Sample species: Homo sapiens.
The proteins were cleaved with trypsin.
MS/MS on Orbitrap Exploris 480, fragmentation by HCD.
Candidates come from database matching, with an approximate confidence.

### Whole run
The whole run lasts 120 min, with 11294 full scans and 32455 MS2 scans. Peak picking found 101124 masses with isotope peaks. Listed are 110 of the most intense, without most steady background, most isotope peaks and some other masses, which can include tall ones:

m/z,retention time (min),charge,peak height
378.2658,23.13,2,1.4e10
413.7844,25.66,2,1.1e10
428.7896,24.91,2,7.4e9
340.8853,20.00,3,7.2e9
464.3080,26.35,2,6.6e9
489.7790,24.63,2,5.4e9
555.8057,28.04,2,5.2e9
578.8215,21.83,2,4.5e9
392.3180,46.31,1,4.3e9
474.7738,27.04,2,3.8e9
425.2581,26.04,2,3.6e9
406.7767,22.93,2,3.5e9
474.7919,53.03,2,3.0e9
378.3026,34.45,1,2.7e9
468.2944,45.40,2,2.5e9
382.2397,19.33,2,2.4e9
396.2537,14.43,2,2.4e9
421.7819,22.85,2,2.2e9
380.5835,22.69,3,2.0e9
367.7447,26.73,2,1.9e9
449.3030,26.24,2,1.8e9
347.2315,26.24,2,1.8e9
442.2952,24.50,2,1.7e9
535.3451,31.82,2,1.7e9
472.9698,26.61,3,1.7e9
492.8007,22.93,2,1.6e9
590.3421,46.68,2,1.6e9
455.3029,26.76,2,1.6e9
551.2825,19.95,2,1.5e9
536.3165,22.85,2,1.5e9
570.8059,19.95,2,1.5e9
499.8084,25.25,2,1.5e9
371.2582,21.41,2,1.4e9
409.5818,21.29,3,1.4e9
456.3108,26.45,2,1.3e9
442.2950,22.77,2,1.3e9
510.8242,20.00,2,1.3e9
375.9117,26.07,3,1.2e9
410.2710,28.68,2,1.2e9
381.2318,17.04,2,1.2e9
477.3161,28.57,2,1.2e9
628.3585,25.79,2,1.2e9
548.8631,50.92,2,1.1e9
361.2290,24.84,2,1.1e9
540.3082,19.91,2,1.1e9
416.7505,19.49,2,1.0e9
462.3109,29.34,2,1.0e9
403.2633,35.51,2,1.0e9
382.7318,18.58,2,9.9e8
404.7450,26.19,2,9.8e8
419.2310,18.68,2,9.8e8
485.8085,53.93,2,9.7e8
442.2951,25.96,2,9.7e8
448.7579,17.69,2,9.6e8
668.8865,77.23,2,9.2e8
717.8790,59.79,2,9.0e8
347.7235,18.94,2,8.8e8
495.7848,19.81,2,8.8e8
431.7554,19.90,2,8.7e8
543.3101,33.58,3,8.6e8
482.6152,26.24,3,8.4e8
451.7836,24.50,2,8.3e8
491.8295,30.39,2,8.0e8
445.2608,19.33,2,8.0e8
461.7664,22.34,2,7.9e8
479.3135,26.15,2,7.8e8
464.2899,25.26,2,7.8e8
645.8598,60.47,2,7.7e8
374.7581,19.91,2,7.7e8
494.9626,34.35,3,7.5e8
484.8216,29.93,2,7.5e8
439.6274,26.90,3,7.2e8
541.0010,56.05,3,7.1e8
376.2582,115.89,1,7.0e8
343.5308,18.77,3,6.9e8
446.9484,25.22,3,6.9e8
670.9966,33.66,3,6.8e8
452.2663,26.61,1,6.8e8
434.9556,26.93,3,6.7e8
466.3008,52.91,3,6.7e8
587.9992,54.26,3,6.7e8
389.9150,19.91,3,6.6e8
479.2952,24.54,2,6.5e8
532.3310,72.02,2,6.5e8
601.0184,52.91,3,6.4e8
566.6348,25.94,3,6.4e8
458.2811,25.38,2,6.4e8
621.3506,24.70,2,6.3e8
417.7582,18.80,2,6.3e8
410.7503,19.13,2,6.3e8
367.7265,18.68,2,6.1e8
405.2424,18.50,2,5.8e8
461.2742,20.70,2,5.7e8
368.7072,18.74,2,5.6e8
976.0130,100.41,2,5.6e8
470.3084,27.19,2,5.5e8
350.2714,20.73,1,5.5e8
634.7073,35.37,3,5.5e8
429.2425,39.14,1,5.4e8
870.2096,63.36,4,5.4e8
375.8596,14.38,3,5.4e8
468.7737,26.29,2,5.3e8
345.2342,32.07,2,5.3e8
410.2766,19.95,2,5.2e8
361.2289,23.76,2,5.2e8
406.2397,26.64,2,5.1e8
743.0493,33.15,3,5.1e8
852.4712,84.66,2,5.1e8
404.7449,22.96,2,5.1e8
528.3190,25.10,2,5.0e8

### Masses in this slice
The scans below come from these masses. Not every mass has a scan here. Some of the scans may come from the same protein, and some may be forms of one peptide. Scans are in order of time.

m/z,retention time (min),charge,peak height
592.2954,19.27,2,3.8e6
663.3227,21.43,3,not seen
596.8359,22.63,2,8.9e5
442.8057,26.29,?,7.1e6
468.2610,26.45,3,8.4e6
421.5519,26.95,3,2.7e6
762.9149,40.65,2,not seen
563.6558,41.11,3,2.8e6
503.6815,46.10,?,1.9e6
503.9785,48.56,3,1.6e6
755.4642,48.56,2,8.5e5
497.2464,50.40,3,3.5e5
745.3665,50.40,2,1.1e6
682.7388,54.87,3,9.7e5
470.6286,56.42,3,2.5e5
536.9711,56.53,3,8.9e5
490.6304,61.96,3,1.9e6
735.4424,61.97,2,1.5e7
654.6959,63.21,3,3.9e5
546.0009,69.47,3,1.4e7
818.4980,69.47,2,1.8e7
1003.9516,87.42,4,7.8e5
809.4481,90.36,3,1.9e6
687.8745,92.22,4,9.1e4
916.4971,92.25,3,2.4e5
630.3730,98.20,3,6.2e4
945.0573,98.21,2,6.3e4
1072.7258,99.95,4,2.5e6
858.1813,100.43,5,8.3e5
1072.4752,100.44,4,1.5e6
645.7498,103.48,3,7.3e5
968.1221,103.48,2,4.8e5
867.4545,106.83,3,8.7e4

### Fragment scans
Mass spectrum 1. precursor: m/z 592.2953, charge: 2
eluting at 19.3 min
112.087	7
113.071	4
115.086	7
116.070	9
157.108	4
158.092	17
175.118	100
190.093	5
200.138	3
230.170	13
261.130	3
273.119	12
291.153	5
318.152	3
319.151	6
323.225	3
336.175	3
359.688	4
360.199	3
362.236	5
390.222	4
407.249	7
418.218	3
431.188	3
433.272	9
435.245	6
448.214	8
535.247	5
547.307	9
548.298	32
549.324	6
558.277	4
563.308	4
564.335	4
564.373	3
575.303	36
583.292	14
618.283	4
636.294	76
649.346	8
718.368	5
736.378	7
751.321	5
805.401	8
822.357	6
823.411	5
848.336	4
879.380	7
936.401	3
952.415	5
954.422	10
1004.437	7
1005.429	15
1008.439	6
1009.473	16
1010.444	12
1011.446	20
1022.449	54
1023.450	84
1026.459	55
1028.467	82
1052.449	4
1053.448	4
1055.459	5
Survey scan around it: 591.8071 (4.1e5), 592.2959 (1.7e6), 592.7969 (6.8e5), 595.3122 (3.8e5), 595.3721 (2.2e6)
Assignments: 175.118 [y1]; 448.214 [y4]; 535.247 [y5]; 636.294 [y6]; 751.321 [y7]; 822.357 [y8]; 362.236 [b1]; 433.272 [b2]; 548.298 [b3]; 649.346 [b4]; 736.378 [b5]; 823.411 [b6]; 1009.473 [b8]; 157.108 [y1-H2O]; 158.092 [y1-NH3]; 273.119 [y2-NH3]; 431.188 [y4-NH3]; 618.283 [y6-H2O]; 718.368 [b5-H2O]; 805.401 [b6-H2O]; 583.292 [parent-H2O++]; 112.087 [immonium R-NH3]
Interpretation: (+304.21)-GADTSSADR (99%)
From: Kinesin-like protein KIF2A (KIF2A, O00139) (or a close relative)

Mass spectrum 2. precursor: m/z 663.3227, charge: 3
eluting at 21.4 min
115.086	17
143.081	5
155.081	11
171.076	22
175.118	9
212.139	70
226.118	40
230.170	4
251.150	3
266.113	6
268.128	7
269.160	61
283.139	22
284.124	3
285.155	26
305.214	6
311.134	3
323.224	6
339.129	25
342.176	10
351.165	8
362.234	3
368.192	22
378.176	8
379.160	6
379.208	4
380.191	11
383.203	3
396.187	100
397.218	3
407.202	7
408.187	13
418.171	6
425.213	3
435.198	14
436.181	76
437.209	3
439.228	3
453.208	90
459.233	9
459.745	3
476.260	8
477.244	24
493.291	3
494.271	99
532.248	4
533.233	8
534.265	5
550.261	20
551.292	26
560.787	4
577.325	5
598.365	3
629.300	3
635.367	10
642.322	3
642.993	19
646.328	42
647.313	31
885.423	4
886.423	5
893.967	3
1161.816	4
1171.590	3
Assignments: -
Interpretation: no reliable match

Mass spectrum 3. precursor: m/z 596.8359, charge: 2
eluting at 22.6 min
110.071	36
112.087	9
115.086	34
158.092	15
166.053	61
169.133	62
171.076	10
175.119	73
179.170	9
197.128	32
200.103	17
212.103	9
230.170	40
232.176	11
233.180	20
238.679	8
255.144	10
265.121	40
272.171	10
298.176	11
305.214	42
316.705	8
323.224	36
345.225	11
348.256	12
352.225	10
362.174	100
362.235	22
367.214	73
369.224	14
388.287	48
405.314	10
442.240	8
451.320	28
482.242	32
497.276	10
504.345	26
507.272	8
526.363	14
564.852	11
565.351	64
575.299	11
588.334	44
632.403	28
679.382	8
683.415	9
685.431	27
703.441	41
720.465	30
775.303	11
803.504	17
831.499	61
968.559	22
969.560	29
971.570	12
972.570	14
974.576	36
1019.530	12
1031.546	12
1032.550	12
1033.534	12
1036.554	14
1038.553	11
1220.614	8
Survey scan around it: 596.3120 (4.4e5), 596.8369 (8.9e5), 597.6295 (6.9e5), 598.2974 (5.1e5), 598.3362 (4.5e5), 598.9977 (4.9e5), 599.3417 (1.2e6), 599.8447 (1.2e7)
Assignments: 166.053 [y1]; 265.121 [y2]; 362.174 [y3]; 504.345 [b2]; 632.403 [b3]; 703.441 [b4]; 352.225 [b4++]; 831.499 [b5]; 298.176 [y3-CH4SO]; 685.431 [b4-H2O]; 405.314 [a1]; 803.504 [a5]; 305.214 [cleaved tag]
Interpretation: K(+304.21)AQAQPVM(+15.99) (85%)
From: ATP synthase peripheral stalk subunit b, mitochondrial (ATP5PB, P24539)

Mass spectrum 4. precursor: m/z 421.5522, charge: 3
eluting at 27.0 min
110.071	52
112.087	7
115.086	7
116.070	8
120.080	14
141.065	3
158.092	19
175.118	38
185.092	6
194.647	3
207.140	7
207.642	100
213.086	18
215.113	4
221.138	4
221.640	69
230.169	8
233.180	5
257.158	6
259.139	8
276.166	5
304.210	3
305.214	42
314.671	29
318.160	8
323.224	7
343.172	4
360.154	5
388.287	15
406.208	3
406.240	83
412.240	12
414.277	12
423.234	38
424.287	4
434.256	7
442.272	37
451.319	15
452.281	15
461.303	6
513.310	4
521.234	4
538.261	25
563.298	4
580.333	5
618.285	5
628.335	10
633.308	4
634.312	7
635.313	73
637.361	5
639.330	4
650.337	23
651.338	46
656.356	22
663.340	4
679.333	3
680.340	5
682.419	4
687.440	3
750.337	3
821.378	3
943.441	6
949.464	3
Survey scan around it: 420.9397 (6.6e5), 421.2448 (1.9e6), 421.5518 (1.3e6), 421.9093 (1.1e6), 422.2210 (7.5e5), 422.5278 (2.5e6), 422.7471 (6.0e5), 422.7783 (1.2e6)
Assignments: 175.118 [y1]; 276.166 [y2]; 423.234 [y3]; 538.261 [y4]; 635.313 [y5]; 318.160 [y5++]; 750.337 [y6]; 821.378 [y7]; 442.272 [b1]; 221.640 [b1++]; 513.310 [b2]; 257.158 [b2++]; 628.335 [b3]; 314.671 [b3++]; 158.092 [y1-NH3]; 259.139 [y2-NH3]; 406.208 [y3-NH3]; 521.234 [y4-NH3]; 618.285 [y5-NH3]; 414.277 [a1]; 185.092 [internal-DP-CO]; 213.086 [internal-DP]; 360.154 [internal-PDF]; 110.071 [immonium H]; 112.087 [immonium R-NH3]; 120.080 [immonium F]; 305.214 [cleaved tag]
Interpretation: (+304.21)-HADPDFTR (99%)
From: Inter-alpha-trypsin inhibitor heavy chain H2 (ITIH2, P19823)

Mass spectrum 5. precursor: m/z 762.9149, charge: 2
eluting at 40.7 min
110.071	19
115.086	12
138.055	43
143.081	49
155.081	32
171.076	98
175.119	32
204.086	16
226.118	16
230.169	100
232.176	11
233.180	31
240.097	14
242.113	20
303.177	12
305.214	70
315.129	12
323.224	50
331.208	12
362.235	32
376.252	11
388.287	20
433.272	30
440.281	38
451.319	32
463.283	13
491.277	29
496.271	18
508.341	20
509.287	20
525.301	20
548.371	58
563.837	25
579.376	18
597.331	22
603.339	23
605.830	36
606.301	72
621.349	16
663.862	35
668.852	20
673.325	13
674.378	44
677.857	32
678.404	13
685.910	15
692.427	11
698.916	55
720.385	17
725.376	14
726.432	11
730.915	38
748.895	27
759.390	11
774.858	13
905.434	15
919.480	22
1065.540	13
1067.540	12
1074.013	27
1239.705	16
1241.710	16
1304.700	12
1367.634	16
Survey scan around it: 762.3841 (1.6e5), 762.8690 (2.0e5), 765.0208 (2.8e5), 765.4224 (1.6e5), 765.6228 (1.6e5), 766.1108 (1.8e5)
Assignments: -
Interpretation: unassigned

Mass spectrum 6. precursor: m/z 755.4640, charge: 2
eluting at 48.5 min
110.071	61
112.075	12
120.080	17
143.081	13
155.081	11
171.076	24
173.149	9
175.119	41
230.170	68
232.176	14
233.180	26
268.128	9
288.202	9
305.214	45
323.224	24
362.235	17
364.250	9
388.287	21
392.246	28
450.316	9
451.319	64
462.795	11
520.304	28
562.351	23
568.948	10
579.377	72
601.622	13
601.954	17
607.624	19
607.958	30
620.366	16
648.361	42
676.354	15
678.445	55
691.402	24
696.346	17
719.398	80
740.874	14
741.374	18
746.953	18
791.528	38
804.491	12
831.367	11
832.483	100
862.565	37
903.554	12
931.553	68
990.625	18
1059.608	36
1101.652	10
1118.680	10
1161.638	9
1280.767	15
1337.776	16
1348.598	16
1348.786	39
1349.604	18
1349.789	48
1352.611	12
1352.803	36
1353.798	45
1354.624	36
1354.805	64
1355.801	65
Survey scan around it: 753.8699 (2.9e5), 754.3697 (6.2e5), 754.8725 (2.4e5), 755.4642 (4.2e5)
Assignments: 451.319 [y1]; 579.377 [y2]; 678.445 [y3]; 791.528 [y4]; 862.565 [y5]; 990.625 [y6]; 1118.680 [y7]; 392.246 [b1]; 520.304 [b2]; 648.361 [b3]; 719.398 [b4]; 832.483 [b5]; 931.553 [b6]; 1059.608 [b7]; 562.351 [y2-NH3]; 1101.652 [y7-NH3]; 364.250 [a1]; 620.366 [a3]; 691.402 [a4]; 804.491 [a5]; 903.554 [a6]; 746.953 [parent-NH3++]; 305.214 [cleaved tag]
Interpretation: (+304.21)-SQQALVQK(+304.21) (99%)
From: ATP synthase peripheral stalk subunit b, mitochondrial (ATP5PB, P24539)

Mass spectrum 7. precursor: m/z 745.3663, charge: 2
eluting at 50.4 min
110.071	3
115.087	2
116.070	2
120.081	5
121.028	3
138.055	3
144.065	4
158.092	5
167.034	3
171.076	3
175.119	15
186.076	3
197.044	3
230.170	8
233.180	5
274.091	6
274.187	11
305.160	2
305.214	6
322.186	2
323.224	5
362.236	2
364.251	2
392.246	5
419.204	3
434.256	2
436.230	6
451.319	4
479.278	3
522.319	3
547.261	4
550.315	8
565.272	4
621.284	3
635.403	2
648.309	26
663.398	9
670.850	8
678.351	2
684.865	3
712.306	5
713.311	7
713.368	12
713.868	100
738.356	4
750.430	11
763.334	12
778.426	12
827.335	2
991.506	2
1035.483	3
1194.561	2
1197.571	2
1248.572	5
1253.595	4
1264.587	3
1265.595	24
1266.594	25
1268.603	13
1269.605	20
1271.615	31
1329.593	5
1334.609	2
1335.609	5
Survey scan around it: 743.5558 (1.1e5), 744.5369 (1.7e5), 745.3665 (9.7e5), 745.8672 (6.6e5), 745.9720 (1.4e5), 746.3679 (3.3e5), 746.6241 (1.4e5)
Assignments: 175.119 [y1]; 322.186 [y2]; 436.230 [y3]; 565.272 [y4]; 712.306 [y5]; 827.335 [y6]; 392.246 [b1]; 479.278 [b2]; 550.315 [b3]; 663.398 [b4]; 778.426 [b5]; 158.092 [y1-NH3]; 305.160 [y2-NH3]; 419.204 [y3-NH3]; 547.261 [y4-H2O]; 648.309 [y5-CH4SO]; 763.334 [y6-CH4SO]; 364.251 [a1]; 522.319 [a3]; 635.403 [a4]; 750.430 [a5]; 713.368 [parent-CH4SO++]; 120.081 [immonium F]; 305.214 [cleaved tag]
Interpretation: (+304.21)-SSALDM(+15.99)ENFR (99%)
From: Inter-alpha-trypsin inhibitor heavy chain H2 (ITIH2, P19823)

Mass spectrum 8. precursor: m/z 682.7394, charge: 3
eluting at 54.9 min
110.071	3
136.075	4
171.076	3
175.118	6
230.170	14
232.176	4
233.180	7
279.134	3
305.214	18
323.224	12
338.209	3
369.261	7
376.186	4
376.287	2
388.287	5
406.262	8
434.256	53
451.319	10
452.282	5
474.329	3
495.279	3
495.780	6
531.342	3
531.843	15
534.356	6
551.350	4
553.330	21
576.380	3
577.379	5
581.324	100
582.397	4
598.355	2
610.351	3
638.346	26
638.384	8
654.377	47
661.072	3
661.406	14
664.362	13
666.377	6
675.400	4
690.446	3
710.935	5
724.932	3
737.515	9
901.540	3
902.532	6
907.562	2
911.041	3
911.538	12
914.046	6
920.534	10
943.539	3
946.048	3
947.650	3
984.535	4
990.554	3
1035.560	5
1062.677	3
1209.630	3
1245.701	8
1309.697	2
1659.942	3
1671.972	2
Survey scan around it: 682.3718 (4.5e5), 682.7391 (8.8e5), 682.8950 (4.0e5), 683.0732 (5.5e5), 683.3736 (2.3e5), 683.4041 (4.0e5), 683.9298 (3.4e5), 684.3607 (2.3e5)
Assignments: 451.319 [y1]; 598.355 [y2]; 984.535 [y6]; 1309.697 [y9]; 737.515 [b1]; 369.261 [b1++]; 947.650 [b3]; 474.329 [b3++]; 1062.677 [b4]; 531.843 [b4++]; 675.400 [b7++]; 724.932 [b8++]; 534.356 [y2-CH4SO]; 581.324 [y2-NH3]; 690.446 [y4-CH4SO]; 920.534 [y6-CH4SO]; 1035.560 [y7-CH4SO]; 1245.701 [y9-CH4SO]; 661.406 [parent-CH4SO+++]; 305.214 [cleaved tag]
Interpretation: (+304.21)-K(+304.21)PLN(+0.98)TEGVM(+15.99)K(+304.21) (99%)
From: Coagulation factor XIII A chain (F13A1, P00488)

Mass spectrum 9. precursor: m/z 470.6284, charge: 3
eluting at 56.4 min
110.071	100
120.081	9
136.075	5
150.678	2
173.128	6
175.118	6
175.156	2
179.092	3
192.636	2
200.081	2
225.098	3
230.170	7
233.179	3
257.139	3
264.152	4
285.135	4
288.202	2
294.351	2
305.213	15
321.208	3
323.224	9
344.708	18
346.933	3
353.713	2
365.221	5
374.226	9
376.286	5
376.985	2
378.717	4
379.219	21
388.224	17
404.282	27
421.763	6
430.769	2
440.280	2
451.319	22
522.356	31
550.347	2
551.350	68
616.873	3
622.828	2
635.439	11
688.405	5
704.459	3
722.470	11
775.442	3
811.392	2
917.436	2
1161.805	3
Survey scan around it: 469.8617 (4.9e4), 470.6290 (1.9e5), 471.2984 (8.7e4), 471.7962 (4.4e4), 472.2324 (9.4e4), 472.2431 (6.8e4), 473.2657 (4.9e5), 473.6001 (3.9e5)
Assignments: 451.319 [y1]; 522.356 [y2]; 635.439 [y3]; 722.470 [y4]; 404.282 [b1]; 551.350 [b2]; 688.405 [b3]; 344.708 [b3++]; 775.442 [b4]; 388.224 [b4++]; 704.459 [y4-H2O]; 379.219 [b4-H2O++]; 376.286 [a1]; 225.098 [internal-HS]; 257.139 [internal-FH-CO]; 285.135 [internal-FH]; 110.071 [immonium H]; 120.081 [immonium F]; 305.213 [cleaved tag]
Interpretation: (+304.21)-VFHSLAK(+304.21) (99%)
From: Cholesteryl ester transfer protein (CETP, P11597)

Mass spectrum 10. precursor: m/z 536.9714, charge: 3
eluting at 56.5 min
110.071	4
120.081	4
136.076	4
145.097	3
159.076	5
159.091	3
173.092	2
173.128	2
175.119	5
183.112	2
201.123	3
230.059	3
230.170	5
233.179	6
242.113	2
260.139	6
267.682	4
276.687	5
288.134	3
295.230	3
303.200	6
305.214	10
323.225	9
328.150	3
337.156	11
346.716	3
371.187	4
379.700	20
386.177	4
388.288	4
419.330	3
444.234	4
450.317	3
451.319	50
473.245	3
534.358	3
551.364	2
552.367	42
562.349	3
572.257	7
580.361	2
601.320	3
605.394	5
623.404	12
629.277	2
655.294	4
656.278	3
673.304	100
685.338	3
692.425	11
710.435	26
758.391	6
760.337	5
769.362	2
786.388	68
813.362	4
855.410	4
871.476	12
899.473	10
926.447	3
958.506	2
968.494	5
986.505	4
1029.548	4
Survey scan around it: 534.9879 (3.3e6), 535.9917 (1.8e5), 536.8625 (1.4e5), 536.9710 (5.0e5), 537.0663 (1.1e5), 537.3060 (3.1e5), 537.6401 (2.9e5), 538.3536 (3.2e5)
Assignments: 451.319 [y1]; 552.367 [y2]; 276.687 [y2++]; 623.404 [y3]; 710.435 [y4]; 288.134 [b2]; 444.234 [b3]; 673.304 [b5]; 337.156 [b5++]; 786.388 [b6]; 899.473 [b7]; 986.505 [b8]; 534.358 [y2-H2O]; 267.682 [y2-H2O++]; 605.394 [y3-H2O]; 303.200 [y3-H2O++]; 692.425 [y4-H2O]; 346.716 [y4-H2O++]; 655.294 [b5-H2O]; 656.278 [b5-NH3]; 328.150 [b5-H2O++]; 769.362 [b6-NH3]; 968.494 [b8-H2O]; 260.139 [a2]; 758.391 [a6]; 871.476 [a7]; 958.506 [a8]; 145.097 [internal-AT-CO]; 159.076 [internal-SA]; 173.092 [internal-AT]; 173.128 [internal-IS-CO]; 183.112 [internal-IS-H2O]; 201.123 [internal-IS]; 386.177 [internal-RND]; 572.257 [internal-WRND]; 159.091 [immonium W]; 305.214 [cleaved tag]
Interpretation: TWRNDLISATK(+304.21) (99%)
From: Inter-alpha-trypsin inhibitor heavy chain H2 (ITIH2, P19823)

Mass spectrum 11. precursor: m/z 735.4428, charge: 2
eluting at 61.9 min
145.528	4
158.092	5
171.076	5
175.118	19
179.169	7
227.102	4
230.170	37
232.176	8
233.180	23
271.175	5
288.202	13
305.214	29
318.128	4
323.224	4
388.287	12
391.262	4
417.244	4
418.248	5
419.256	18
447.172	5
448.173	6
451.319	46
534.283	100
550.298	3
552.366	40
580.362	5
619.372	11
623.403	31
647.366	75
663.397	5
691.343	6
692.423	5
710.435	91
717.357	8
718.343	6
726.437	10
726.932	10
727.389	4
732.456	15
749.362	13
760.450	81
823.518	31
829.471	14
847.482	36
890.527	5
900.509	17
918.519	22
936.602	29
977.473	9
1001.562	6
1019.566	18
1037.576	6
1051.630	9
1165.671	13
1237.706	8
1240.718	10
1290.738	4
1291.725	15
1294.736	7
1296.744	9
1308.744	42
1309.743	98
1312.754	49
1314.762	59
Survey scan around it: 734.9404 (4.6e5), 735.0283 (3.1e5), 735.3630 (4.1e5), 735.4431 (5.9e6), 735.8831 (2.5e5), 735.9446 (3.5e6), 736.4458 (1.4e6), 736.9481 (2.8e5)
Compared with scan 10, the neutral mass is about 139.02 Da lighter. The peaks in common include scan 10's y1, y2, y3 and y4. Shifted by that mass: scan 10's b5 to 534.283 (b2 here), b6 to 647.366 (b3 here), b7 to 760.450 (b4 here), b8 to 847.482 (b5 here).
Assignments: 451.319 [y1]; 552.366 [y2]; 623.403 [y3]; 710.435 [y4]; 823.518 [y5]; 936.602 [y6]; 1051.630 [y7]; 419.256 [b1]; 534.283 [b2]; 647.366 [b3]; 760.450 [b4]; 847.482 [b5]; 918.519 [b6]; 1019.566 [b7]; 692.423 [y4-H2O]; 829.471 [b5-H2O]; 900.509 [b6-H2O]; 1001.562 [b7-H2O]; 391.262 [a1]; 619.372 [a3]; 732.456 [a4]; 890.527 [a6]; 726.437 [parent-H2O++]; 726.932 [parent-NH3++]; 305.214 [cleaved tag]
Interpretation: (+304.21)-NDLISATK(+304.21) (98%)
From: Inter-alpha-trypsin inhibitor heavy chain H2 (ITIH2, P19823) (or a close relative)

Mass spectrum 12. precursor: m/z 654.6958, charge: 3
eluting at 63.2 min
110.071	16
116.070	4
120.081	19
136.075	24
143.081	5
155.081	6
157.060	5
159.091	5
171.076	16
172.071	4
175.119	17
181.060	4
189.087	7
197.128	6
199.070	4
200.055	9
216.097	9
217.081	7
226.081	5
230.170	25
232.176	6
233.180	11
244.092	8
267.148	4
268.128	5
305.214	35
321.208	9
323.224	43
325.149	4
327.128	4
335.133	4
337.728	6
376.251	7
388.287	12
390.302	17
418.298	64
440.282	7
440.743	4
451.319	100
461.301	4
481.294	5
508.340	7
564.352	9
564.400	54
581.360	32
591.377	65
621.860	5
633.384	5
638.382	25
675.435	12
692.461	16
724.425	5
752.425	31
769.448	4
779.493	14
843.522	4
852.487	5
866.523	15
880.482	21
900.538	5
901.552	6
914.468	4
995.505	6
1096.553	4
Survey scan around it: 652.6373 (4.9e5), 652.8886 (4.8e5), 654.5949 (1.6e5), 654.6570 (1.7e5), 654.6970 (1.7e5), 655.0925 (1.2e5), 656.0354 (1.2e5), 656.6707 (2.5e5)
Assignments: 451.319 [y1]; 564.400 [y2]; 692.461 [y3]; 779.493 [y4]; 866.523 [y5]; 418.298 [b1]; 581.360 [b2]; 638.382 [b3]; 752.425 [b4]; 880.482 [b5]; 995.505 [b6]; 1096.553 [b7]; 675.435 [y3-NH3]; 390.302 [a1]; 724.425 [a4]; 852.487 [a5]; 171.076 [internal-TS-H2O]; 172.071 [internal-GN]; 189.087 [internal-TS]; 199.070 [internal-DT-H2O]; 216.097 [internal-SQ]; 217.081 [internal-DT]; 244.092 [internal-QD]; 335.133 [internal-YGN]; 136.075 [immonium Y]; 305.214 [cleaved tag]
Interpretation: (+304.21)-IYGNQDTSSQLK(+304.21) (99%)
From: Inter-alpha-trypsin inhibitor heavy chain H2 (ITIH2, P19823)

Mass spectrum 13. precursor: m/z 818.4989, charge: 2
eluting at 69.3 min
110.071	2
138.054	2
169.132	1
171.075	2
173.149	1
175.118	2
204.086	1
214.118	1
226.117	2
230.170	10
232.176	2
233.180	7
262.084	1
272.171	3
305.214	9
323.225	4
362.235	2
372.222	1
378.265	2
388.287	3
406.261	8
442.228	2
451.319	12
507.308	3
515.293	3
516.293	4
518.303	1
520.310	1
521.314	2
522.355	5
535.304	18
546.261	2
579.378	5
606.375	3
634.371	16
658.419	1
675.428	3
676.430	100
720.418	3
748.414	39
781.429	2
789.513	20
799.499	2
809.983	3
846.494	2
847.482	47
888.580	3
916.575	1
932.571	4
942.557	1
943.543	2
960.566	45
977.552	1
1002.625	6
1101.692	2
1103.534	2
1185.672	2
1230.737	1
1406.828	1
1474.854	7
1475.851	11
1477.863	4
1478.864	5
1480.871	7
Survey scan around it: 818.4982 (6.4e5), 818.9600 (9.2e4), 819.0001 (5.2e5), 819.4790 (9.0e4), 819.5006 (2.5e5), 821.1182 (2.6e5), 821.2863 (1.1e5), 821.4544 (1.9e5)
Assignments: 451.319 [y1]; 522.355 [y2]; 579.378 [y3]; 676.430 [y4]; 789.513 [y5]; 888.580 [y6]; 1002.625 [y7]; 1101.692 [y8]; 1230.737 [y9]; 406.261 [b1]; 535.304 [b2]; 634.371 [b3]; 748.414 [b4]; 847.482 [b5]; 960.566 [b6]; 1185.672 [b9]; 658.419 [y4-H2O]; 942.557 [b6-H2O]; 943.543 [b6-NH3]; 378.265 [a1]; 507.308 [a2]; 606.375 [a3]; 720.418 [a4]; 932.571 [a6]; 809.983 [parent-NH3++]; 214.118 [internal-VN]; 226.117 [internal-PGA]; 442.228 [internal-EVNV]; 305.214 [cleaved tag]
Interpretation: (+304.21)-TEVNVLPGAK(+304.21) (99%)
From: Inter-alpha-trypsin inhibitor heavy chain H2 (ITIH2, P19823)

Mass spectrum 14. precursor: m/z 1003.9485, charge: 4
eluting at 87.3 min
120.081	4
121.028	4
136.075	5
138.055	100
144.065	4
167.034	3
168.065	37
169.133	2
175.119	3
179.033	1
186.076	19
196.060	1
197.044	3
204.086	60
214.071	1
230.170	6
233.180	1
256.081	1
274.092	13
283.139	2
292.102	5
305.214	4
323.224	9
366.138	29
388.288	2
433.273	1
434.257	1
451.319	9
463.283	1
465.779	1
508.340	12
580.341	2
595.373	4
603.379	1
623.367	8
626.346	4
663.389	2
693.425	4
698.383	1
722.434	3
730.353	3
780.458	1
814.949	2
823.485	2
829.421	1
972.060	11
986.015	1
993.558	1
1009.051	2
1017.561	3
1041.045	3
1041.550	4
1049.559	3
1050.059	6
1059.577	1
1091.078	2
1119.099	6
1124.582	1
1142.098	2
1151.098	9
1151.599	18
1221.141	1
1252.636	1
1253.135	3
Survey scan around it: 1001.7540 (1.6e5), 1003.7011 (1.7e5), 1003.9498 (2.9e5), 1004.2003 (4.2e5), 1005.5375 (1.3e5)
Assignments: 451.319 [y1]; 508.340 [y2]; 623.367 [y3]; 722.434 [y4]; 823.485 [y5]; 433.273 [b2]; 580.341 [b3]; 693.425 [b4]; 780.458 [b5]; 993.558 [y7-CH4SO]; 138.055 [HexNAc fragment]; 144.065 [HexNAc fragment]; 168.065 [HexNAc-2H2O]; 186.076 [HexNAc-H2O]; 204.086 [HexNAc]; 274.092 [NeuAc-H2O]; 292.102 [NeuAc]; 366.138 [HexHexNAc]; 1049.559 [Y0++]; 1151.098 [Y1++]; 1252.636 [Y2++]; 120.081 [immonium F]; 305.214 [cleaved tag]; 1050.059 [Y0++ isotope]; 1151.599 [Y1++ isotope]; 1253.135 [Y2++ isotope]
Interpretation: (+304.21)-GAFISN(+1913.68)FSM(+15.99)TVDGK(+304.21) as its M+1 isotope (90%)
From: Inter-alpha-trypsin inhibitor heavy chain H2 (ITIH2, P19823)

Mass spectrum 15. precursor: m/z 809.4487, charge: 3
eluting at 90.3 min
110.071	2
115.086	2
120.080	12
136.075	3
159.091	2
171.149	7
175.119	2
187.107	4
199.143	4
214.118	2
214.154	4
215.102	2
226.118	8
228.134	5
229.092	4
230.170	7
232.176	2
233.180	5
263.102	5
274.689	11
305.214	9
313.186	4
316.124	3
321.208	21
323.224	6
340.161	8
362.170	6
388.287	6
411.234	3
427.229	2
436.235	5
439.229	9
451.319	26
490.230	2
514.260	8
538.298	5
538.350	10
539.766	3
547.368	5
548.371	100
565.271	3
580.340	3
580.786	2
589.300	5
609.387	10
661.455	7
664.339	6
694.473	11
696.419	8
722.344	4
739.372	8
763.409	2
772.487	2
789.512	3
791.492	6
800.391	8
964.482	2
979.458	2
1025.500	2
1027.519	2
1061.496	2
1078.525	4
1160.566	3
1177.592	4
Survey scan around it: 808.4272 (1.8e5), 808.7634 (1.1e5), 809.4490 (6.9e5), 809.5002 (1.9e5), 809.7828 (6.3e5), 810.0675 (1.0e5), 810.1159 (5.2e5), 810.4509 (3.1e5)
Assignments: 451.319 [y1]; 548.371 [y2]; 274.689 [y2++]; 661.455 [y3]; 789.512 [y4]; 199.143 [b2]; 313.186 [b3]; 427.229 [b4]; 514.260 [b5]; 739.372 [b7]; 964.482 [b9]; 1078.525 [b10]; 1177.592 [b11]; 772.487 [y4-NH3]; 722.344 [b7-NH3]; 1061.496 [b10-NH3]; 1160.566 [b11-NH3]; 171.149 [a2]; 187.107 [internal-DV-CO]; 214.118 [internal-VN]; 215.102 [internal-DV]; 226.118 [internal-PQ]; 228.134 [internal-VQ]; 229.092 [internal-NN]; 263.102 [internal-FD]; 316.124 [internal-NNS]; 340.161 [internal-PQN]; 362.170 [internal-VFD]; 439.229 [internal-PQNV]; 490.230 [internal-FDVQ]; 538.298 [internal-PQNVV]; 565.271 [internal-PQPQN]; 664.339 [internal-PQPQNV]; 120.080 [immonium F]; 305.214 [cleaved tag]
Interpretation: VVNNSPQPQNVVFDVQIPK(+304.21) (99%)
From: Inter-alpha-trypsin inhibitor heavy chain H2 (ITIH2, P19823)

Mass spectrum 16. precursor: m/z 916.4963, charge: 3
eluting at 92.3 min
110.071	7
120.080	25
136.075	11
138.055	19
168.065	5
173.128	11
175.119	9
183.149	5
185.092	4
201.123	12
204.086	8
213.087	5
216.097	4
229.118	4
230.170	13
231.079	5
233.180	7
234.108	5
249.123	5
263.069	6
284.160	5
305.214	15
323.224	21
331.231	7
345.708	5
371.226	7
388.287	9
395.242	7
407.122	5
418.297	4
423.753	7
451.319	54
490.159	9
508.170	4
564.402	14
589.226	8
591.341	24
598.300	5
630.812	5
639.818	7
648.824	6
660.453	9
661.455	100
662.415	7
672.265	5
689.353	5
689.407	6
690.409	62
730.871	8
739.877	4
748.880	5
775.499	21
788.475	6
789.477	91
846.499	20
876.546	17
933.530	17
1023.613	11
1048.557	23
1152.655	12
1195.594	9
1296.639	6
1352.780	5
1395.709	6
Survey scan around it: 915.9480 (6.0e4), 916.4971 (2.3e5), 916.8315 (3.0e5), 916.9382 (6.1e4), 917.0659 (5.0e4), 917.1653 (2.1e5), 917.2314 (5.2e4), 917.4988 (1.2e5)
Assignments: 451.319 [y1]; 564.402 [y2]; 661.455 [y3]; 331.231 [y3++]; 775.499 [y4]; 876.546 [y5]; 1023.613 [y6]; 1152.655 [y7]; 1352.780 [y9]; 591.341 [b3]; 690.409 [b4]; 789.477 [b5]; 846.499 [b6]; 933.530 [b7]; 1048.557 [b8]; 1195.594 [b9]; 1296.639 [b10]; 1395.709 [b11]; 662.415 [a4]; 173.128 [internal-TV-CO]; 201.123 [internal-TV]; 216.097 [internal-TN]; 229.118 [internal-VE]; 249.123 [internal-FT]; 263.069 [internal-DM(+15.99)]; 407.122 [internal-GSDM(+15.99)]; 120.080 [immonium F]; 305.214 [cleaved tag]
Interpretation: (+304.21)-GTQVVGSDM(+15.99)TVTVEFTNPLK(+304.21) (99%)
From: Coagulation factor XIII A chain (F13A1, P00488)

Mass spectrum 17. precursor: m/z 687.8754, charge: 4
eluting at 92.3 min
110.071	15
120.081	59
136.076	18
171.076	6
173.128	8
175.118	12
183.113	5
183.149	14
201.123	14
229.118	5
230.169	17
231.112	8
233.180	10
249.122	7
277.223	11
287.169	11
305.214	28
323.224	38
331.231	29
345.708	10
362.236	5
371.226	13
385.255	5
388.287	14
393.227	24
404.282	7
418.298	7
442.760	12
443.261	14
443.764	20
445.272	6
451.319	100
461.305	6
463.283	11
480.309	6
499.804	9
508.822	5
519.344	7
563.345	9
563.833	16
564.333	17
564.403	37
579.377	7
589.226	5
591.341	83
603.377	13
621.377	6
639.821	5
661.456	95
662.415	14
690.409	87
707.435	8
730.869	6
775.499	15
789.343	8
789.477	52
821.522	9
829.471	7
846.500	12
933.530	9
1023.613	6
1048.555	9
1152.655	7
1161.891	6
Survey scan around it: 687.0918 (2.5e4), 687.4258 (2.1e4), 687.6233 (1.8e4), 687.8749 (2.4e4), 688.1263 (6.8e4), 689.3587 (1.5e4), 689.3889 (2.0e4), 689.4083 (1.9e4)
Assignments: 451.319 [y1]; 564.403 [y2]; 661.456 [y3]; 331.231 [y3++]; 775.499 [y4]; 1023.613 [y6]; 1152.655 [y7]; 362.236 [b1]; 463.283 [b2]; 591.341 [b3]; 690.409 [b4]; 789.477 [b5]; 846.500 [b6]; 933.530 [b7]; 1048.555 [b8]; 445.272 [b2-H2O]; 829.471 [b6-NH3]; 563.345 [a3]; 662.415 [a4]; 173.128 [internal-TV-CO]; 183.113 [internal-TV-H2O]; 201.123 [internal-TV]; 229.118 [internal-VE]; 231.112 [internal-FT-H2O]; 249.122 [internal-FT]; 120.081 [immonium F]; 305.214 [cleaved tag]
Interpretation: (+304.21)-GTQVVGSDM(+15.99)TVTVEFTNPLK(+304.21) as its M+1 isotope (99%)
From: Coagulation factor XIII A chain (F13A1, P00488)

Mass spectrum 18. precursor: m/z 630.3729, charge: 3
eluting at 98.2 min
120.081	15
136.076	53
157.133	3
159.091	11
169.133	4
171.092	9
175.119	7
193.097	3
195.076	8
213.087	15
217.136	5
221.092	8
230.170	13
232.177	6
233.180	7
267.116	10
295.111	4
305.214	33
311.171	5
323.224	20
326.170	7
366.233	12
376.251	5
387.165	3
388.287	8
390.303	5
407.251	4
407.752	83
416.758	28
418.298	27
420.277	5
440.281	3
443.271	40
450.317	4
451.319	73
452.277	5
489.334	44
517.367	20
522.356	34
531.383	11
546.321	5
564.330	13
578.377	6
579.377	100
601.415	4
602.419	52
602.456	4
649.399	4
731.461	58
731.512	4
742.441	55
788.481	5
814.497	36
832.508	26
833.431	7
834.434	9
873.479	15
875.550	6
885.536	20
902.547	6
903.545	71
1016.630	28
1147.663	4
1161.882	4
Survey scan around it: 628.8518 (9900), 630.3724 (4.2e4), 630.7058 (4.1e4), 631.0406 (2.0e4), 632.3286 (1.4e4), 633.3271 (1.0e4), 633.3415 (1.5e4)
Assignments: 451.319 [y1]; 522.356 [y2]; 579.377 [y3]; 742.441 [y4]; 873.479 [y5]; 418.298 [b1]; 489.334 [b2]; 602.419 [b3]; 731.461 [b4]; 832.508 [b5]; 903.545 [b6]; 1016.630 [b7]; 1147.663 [b8]; 814.497 [b5-H2O]; 885.536 [b6-H2O]; 390.303 [a1]; 875.550 [a6]; 193.097 [internal-YG-CO]; 221.092 [internal-YG]; 267.116 [internal-MY-CO]; 295.111 [internal-MY]; 136.076 [immonium Y]; 305.214 [cleaved tag]
Interpretation: (+304.21)-LALETALMYGAK(+304.21) (99%)
From: Coagulation factor XIII A chain (F13A1, P00488)

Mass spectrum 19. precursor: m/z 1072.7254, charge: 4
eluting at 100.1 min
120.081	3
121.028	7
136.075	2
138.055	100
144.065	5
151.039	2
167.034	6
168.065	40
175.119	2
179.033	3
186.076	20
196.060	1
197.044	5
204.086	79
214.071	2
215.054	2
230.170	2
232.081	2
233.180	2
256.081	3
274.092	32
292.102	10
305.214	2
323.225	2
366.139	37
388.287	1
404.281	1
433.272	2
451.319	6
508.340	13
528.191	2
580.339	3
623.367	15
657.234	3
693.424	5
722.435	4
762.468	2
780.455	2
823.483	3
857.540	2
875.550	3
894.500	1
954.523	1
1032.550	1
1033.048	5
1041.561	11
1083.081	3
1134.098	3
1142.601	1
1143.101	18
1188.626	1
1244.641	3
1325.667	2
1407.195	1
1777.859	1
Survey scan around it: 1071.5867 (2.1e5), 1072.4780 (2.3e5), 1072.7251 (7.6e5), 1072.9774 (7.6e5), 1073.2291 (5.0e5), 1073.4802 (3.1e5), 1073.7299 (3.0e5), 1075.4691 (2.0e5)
Assignments: 451.319 [y1]; 508.340 [y2]; 623.367 [y3]; 722.435 [y4]; 823.483 [y5]; 954.523 [y6]; 1188.626 [y8]; 433.272 [b2]; 580.339 [b3]; 693.424 [b4]; 780.455 [b5]; 894.500 [b6]; 1041.561 [b7]; 138.055 [HexNAc fragment]; 144.065 [HexNAc fragment]; 168.065 [HexNAc-2H2O]; 186.076 [HexNAc-H2O]; 204.086 [HexNAc]; 274.092 [NeuAc-H2O]; 292.102 [NeuAc]; 366.139 [HexHexNAc]; 528.191 [Hex2HexNAc]; 657.234 [HexHexNAcNeuAc]; 1143.101 [Y1++]; 1244.641 [Y2++]; 1325.667 [Y3++]; 120.081 [immonium F]; 305.214 [cleaved tag]
Interpretation: (+304.21)-GAFISN(+2204.77)FSMTVDGK(+304.21) as its M+1 isotope (90%)
From: Inter-alpha-trypsin inhibitor heavy chain H2 (ITIH2, P19823)

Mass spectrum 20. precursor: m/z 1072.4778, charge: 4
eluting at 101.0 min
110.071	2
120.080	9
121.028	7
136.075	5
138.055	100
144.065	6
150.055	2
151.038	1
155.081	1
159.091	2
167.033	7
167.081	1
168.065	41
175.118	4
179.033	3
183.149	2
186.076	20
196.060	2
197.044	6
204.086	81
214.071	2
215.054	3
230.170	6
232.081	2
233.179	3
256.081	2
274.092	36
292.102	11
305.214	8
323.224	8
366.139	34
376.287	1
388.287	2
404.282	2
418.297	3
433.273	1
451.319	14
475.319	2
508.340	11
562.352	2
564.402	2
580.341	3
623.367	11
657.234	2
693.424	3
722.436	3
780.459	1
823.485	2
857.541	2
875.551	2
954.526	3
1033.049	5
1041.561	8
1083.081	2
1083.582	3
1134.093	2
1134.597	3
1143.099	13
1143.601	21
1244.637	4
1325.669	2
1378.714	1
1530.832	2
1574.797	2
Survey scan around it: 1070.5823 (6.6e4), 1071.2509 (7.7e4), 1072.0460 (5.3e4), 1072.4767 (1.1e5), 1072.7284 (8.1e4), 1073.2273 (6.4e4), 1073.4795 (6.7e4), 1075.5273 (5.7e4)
Assignments: 451.319 [y1]; 508.340 [y2]; 623.367 [y3]; 722.436 [y4]; 823.485 [y5]; 954.526 [y6]; 433.273 [b2]; 580.341 [b3]; 693.424 [b4]; 780.459 [b5]; 1041.561 [b7]; 1574.797 [b12]; 138.055 [HexNAc fragment]; 144.065 [HexNAc fragment]; 168.065 [HexNAc-2H2O]; 186.076 [HexNAc-H2O]; 204.086 [HexNAc]; 274.092 [NeuAc-H2O]; 292.102 [NeuAc]; 366.139 [HexHexNAc]; 657.234 [HexHexNAcNeuAc]; 1143.099 [Y1++]; 1244.637 [Y2++]; 1325.669 [Y3++]; 120.080 [immonium F]; 305.214 [cleaved tag]; 1143.601 [Y1++ isotope]
Interpretation: (+304.21)-GAFISN(+2204.77)FSMTVDGK(+304.21) (90%)
From: Inter-alpha-trypsin inhibitor heavy chain H2 (ITIH2, P19823)

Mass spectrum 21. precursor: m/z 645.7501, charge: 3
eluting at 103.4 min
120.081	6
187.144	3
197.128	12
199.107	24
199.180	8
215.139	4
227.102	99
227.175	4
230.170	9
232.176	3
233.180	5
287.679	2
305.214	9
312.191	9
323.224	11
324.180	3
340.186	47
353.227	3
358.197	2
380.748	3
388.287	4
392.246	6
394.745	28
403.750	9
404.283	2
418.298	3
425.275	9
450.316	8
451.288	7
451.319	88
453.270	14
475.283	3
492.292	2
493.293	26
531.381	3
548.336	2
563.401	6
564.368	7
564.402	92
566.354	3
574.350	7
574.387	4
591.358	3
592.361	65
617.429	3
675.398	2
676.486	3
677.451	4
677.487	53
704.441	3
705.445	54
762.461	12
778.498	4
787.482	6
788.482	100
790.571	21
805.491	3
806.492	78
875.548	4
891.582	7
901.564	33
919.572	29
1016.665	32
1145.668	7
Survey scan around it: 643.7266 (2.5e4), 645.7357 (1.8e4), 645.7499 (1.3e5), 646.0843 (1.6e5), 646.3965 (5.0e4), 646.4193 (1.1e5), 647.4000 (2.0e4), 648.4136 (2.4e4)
Assignments: 451.319 [y1]; 564.402 [y2]; 677.487 [y3]; 790.571 [y4]; 1016.665 [y6]; 392.246 [b1]; 493.293 [b2]; 592.361 [b3]; 705.445 [b4]; 806.492 [b5]; 919.572 [b6]; 1145.668 [b8]; 475.283 [b2-H2O]; 574.350 [b3-H2O]; 788.482 [b5-H2O]; 901.564 [b6-H2O]; 564.368 [a3]; 677.451 [a4]; 778.498 [a5]; 891.582 [a6]; 187.144 [internal-LT-CO]; 197.128 [internal-LT-H2O]; 199.107 [internal-PE-CO]; 199.180 [internal-II-CO]; 215.139 [internal-LT]; 227.102 [internal-PE]; 227.175 [internal-II]; 312.191 [internal-TIP]; 340.186 [internal-IPE]; 425.275 [internal-LTIP]; 453.270 [internal-IPEI]; 566.354 [internal-PEIII]; 305.214 [cleaved tag]
Interpretation: (+304.21)-STVLTIPEIIIK(+304.21) (99%)
From: Coagulation factor XIII A chain (F13A1, P00488)

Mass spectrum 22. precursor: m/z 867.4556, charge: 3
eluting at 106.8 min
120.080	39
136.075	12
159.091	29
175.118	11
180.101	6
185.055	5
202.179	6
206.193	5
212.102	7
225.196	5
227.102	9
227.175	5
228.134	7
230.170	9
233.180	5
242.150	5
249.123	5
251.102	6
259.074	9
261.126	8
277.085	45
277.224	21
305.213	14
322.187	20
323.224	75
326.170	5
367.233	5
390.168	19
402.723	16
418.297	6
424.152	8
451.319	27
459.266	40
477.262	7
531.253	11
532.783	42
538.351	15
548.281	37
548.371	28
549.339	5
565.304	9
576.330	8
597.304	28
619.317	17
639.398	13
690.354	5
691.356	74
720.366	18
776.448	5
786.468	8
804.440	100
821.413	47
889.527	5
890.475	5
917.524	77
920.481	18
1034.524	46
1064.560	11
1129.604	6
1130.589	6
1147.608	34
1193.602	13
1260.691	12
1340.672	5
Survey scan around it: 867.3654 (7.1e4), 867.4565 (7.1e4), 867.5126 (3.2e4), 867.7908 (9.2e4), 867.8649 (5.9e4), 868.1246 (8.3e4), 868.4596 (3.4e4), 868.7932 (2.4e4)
Assignments: 175.118 [y1]; 322.187 [y2]; 548.281 [y4]; 619.317 [y5]; 720.366 [y6]; 821.413 [y7]; 920.481 [y8]; 1034.524 [y9]; 1147.608 [y10]; 1260.691 [y11]; 477.262 [b2]; 576.330 [b3]; 691.356 [b4]; 804.440 [b5]; 917.524 [b6]; 1064.560 [b7]; 1193.602 [b8]; 1340.672 [b9]; 531.253 [y4-NH3]; 1129.604 [y10-H2O]; 1130.589 [y10-NH3]; 565.304 [y10-H2O++]; 776.448 [a5]; 889.527 [a6]; 227.102 [internal-PE]; 227.175 [internal-IL]; 228.134 [internal-LN]; 259.074 [internal-M(+15.99)E-H2O]; 261.126 [internal-LM(+15.99)]; 277.085 [internal-M(+15.99)E]; 390.168 [internal-LM(+15.99)E]; 424.152 [internal-M(+15.99)EF]; 120.080 [immonium F]; 305.213 [cleaved tag]
Interpretation: (+304.21)-GDVDILM(+15.99)EFLLNVTTAPEFR (99%)
From: Cytochrome b-c1 complex subunit 2, mitochondrial (UQCRC2, P22695)

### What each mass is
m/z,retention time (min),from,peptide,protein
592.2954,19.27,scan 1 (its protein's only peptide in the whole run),(+304.21)-GADTSSADR,KIF2A (or a close relative) (rests on one peptide)
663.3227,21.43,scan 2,unassigned,-
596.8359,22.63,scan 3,K(+304.21)AQAQPVM(+15.99),ATP5PB
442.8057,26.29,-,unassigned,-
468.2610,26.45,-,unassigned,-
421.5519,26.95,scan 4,(+304.21)-HADPDFTR,ITIH2
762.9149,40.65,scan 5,unassigned,-
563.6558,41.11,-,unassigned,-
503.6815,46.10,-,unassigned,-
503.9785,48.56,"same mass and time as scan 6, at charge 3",(+304.21)-SQQALVQK(+304.21),ATP5PB
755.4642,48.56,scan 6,(+304.21)-SQQALVQK(+304.21),ATP5PB
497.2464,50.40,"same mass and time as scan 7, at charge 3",(+304.21)-SSALDM(+15.99)ENFR,ITIH2
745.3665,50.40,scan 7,(+304.21)-SSALDM(+15.99)ENFR,ITIH2
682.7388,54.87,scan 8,(+304.21)-K(+304.21)PLN(+0.98)TEGVM(+15.99)K(+304.21),F13A1
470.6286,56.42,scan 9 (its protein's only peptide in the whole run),(+304.21)-VFHSLAK(+304.21),CETP (rests on one peptide)
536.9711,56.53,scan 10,TWRNDLISATK(+304.21),ITIH2
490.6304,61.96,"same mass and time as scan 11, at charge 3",(+304.21)-NDLISATK(+304.21),ITIH2 (or a close relative)
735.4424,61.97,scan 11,(+304.21)-NDLISATK(+304.21),ITIH2 (or a close relative)
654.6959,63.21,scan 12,(+304.21)-IYGNQDTSSQLK(+304.21),ITIH2
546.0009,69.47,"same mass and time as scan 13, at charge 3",(+304.21)-TEVNVLPGAK(+304.21),ITIH2
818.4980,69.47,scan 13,(+304.21)-TEVNVLPGAK(+304.21),ITIH2
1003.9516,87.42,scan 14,(+304.21)-GAFISN(+1913.68)FSM(+15.99)TVDGK(+304.21) as its M+1 isotope,ITIH2
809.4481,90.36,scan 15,VVNNSPQPQNVVFDVQIPK(+304.21),ITIH2
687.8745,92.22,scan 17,(+304.21)-GTQVVGSDM(+15.99)TVTVEFTNPLK(+304.21) as its M+1 isotope,F13A1
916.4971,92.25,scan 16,(+304.21)-GTQVVGSDM(+15.99)TVTVEFTNPLK(+304.21),F13A1
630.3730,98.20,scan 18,(+304.21)-LALETALMYGAK(+304.21),F13A1
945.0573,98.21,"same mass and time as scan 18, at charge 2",(+304.21)-LALETALMYGAK(+304.21),F13A1
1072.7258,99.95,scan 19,(+304.21)-GAFISN(+2204.77)FSMTVDGK(+304.21) as its M+1 isotope,ITIH2
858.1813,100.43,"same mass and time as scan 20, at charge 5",(+304.21)-GAFISN(+2204.77)FSMTVDGK(+304.21),ITIH2
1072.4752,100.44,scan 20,(+304.21)-GAFISN(+2204.77)FSMTVDGK(+304.21),ITIH2
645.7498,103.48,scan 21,(+304.21)-STVLTIPEIIIK(+304.21),F13A1
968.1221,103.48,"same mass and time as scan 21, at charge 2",(+304.21)-STVLTIPEIIIK(+304.21),F13A1
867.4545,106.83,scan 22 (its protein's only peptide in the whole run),(+304.21)-GDVDILM(+15.99)EFLLNVTTAPEFR,UQCRC2 (rests on one peptide)

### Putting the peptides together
- Scans 3 and 6: 2 peptides of ATP synthase peripheral stalk subunit b, mitochondrial (ATP5PB, P24539). These scans cover residues 155-162 and 249-256 of its 256 residues.
- Scans 4, 7, 10, 11, 12, 13, 14, 15, 19 and 20: 8 peptides of Inter-alpha-trypsin inhibitor heavy chain H2 (ITIH2, P19823). These scans cover residues 94-126, 157-176, 357-367, 476-487 and 574-581 of its 946 residues. 1 of the peptides could also come from a close relative.
- Scans 8, 16, 17, 18 and 21: 4 peptides of Coagulation factor XIII A chain (F13A1, P00488). These scans cover residues 493-514, 625-636 and 639-658 of its 732 residues.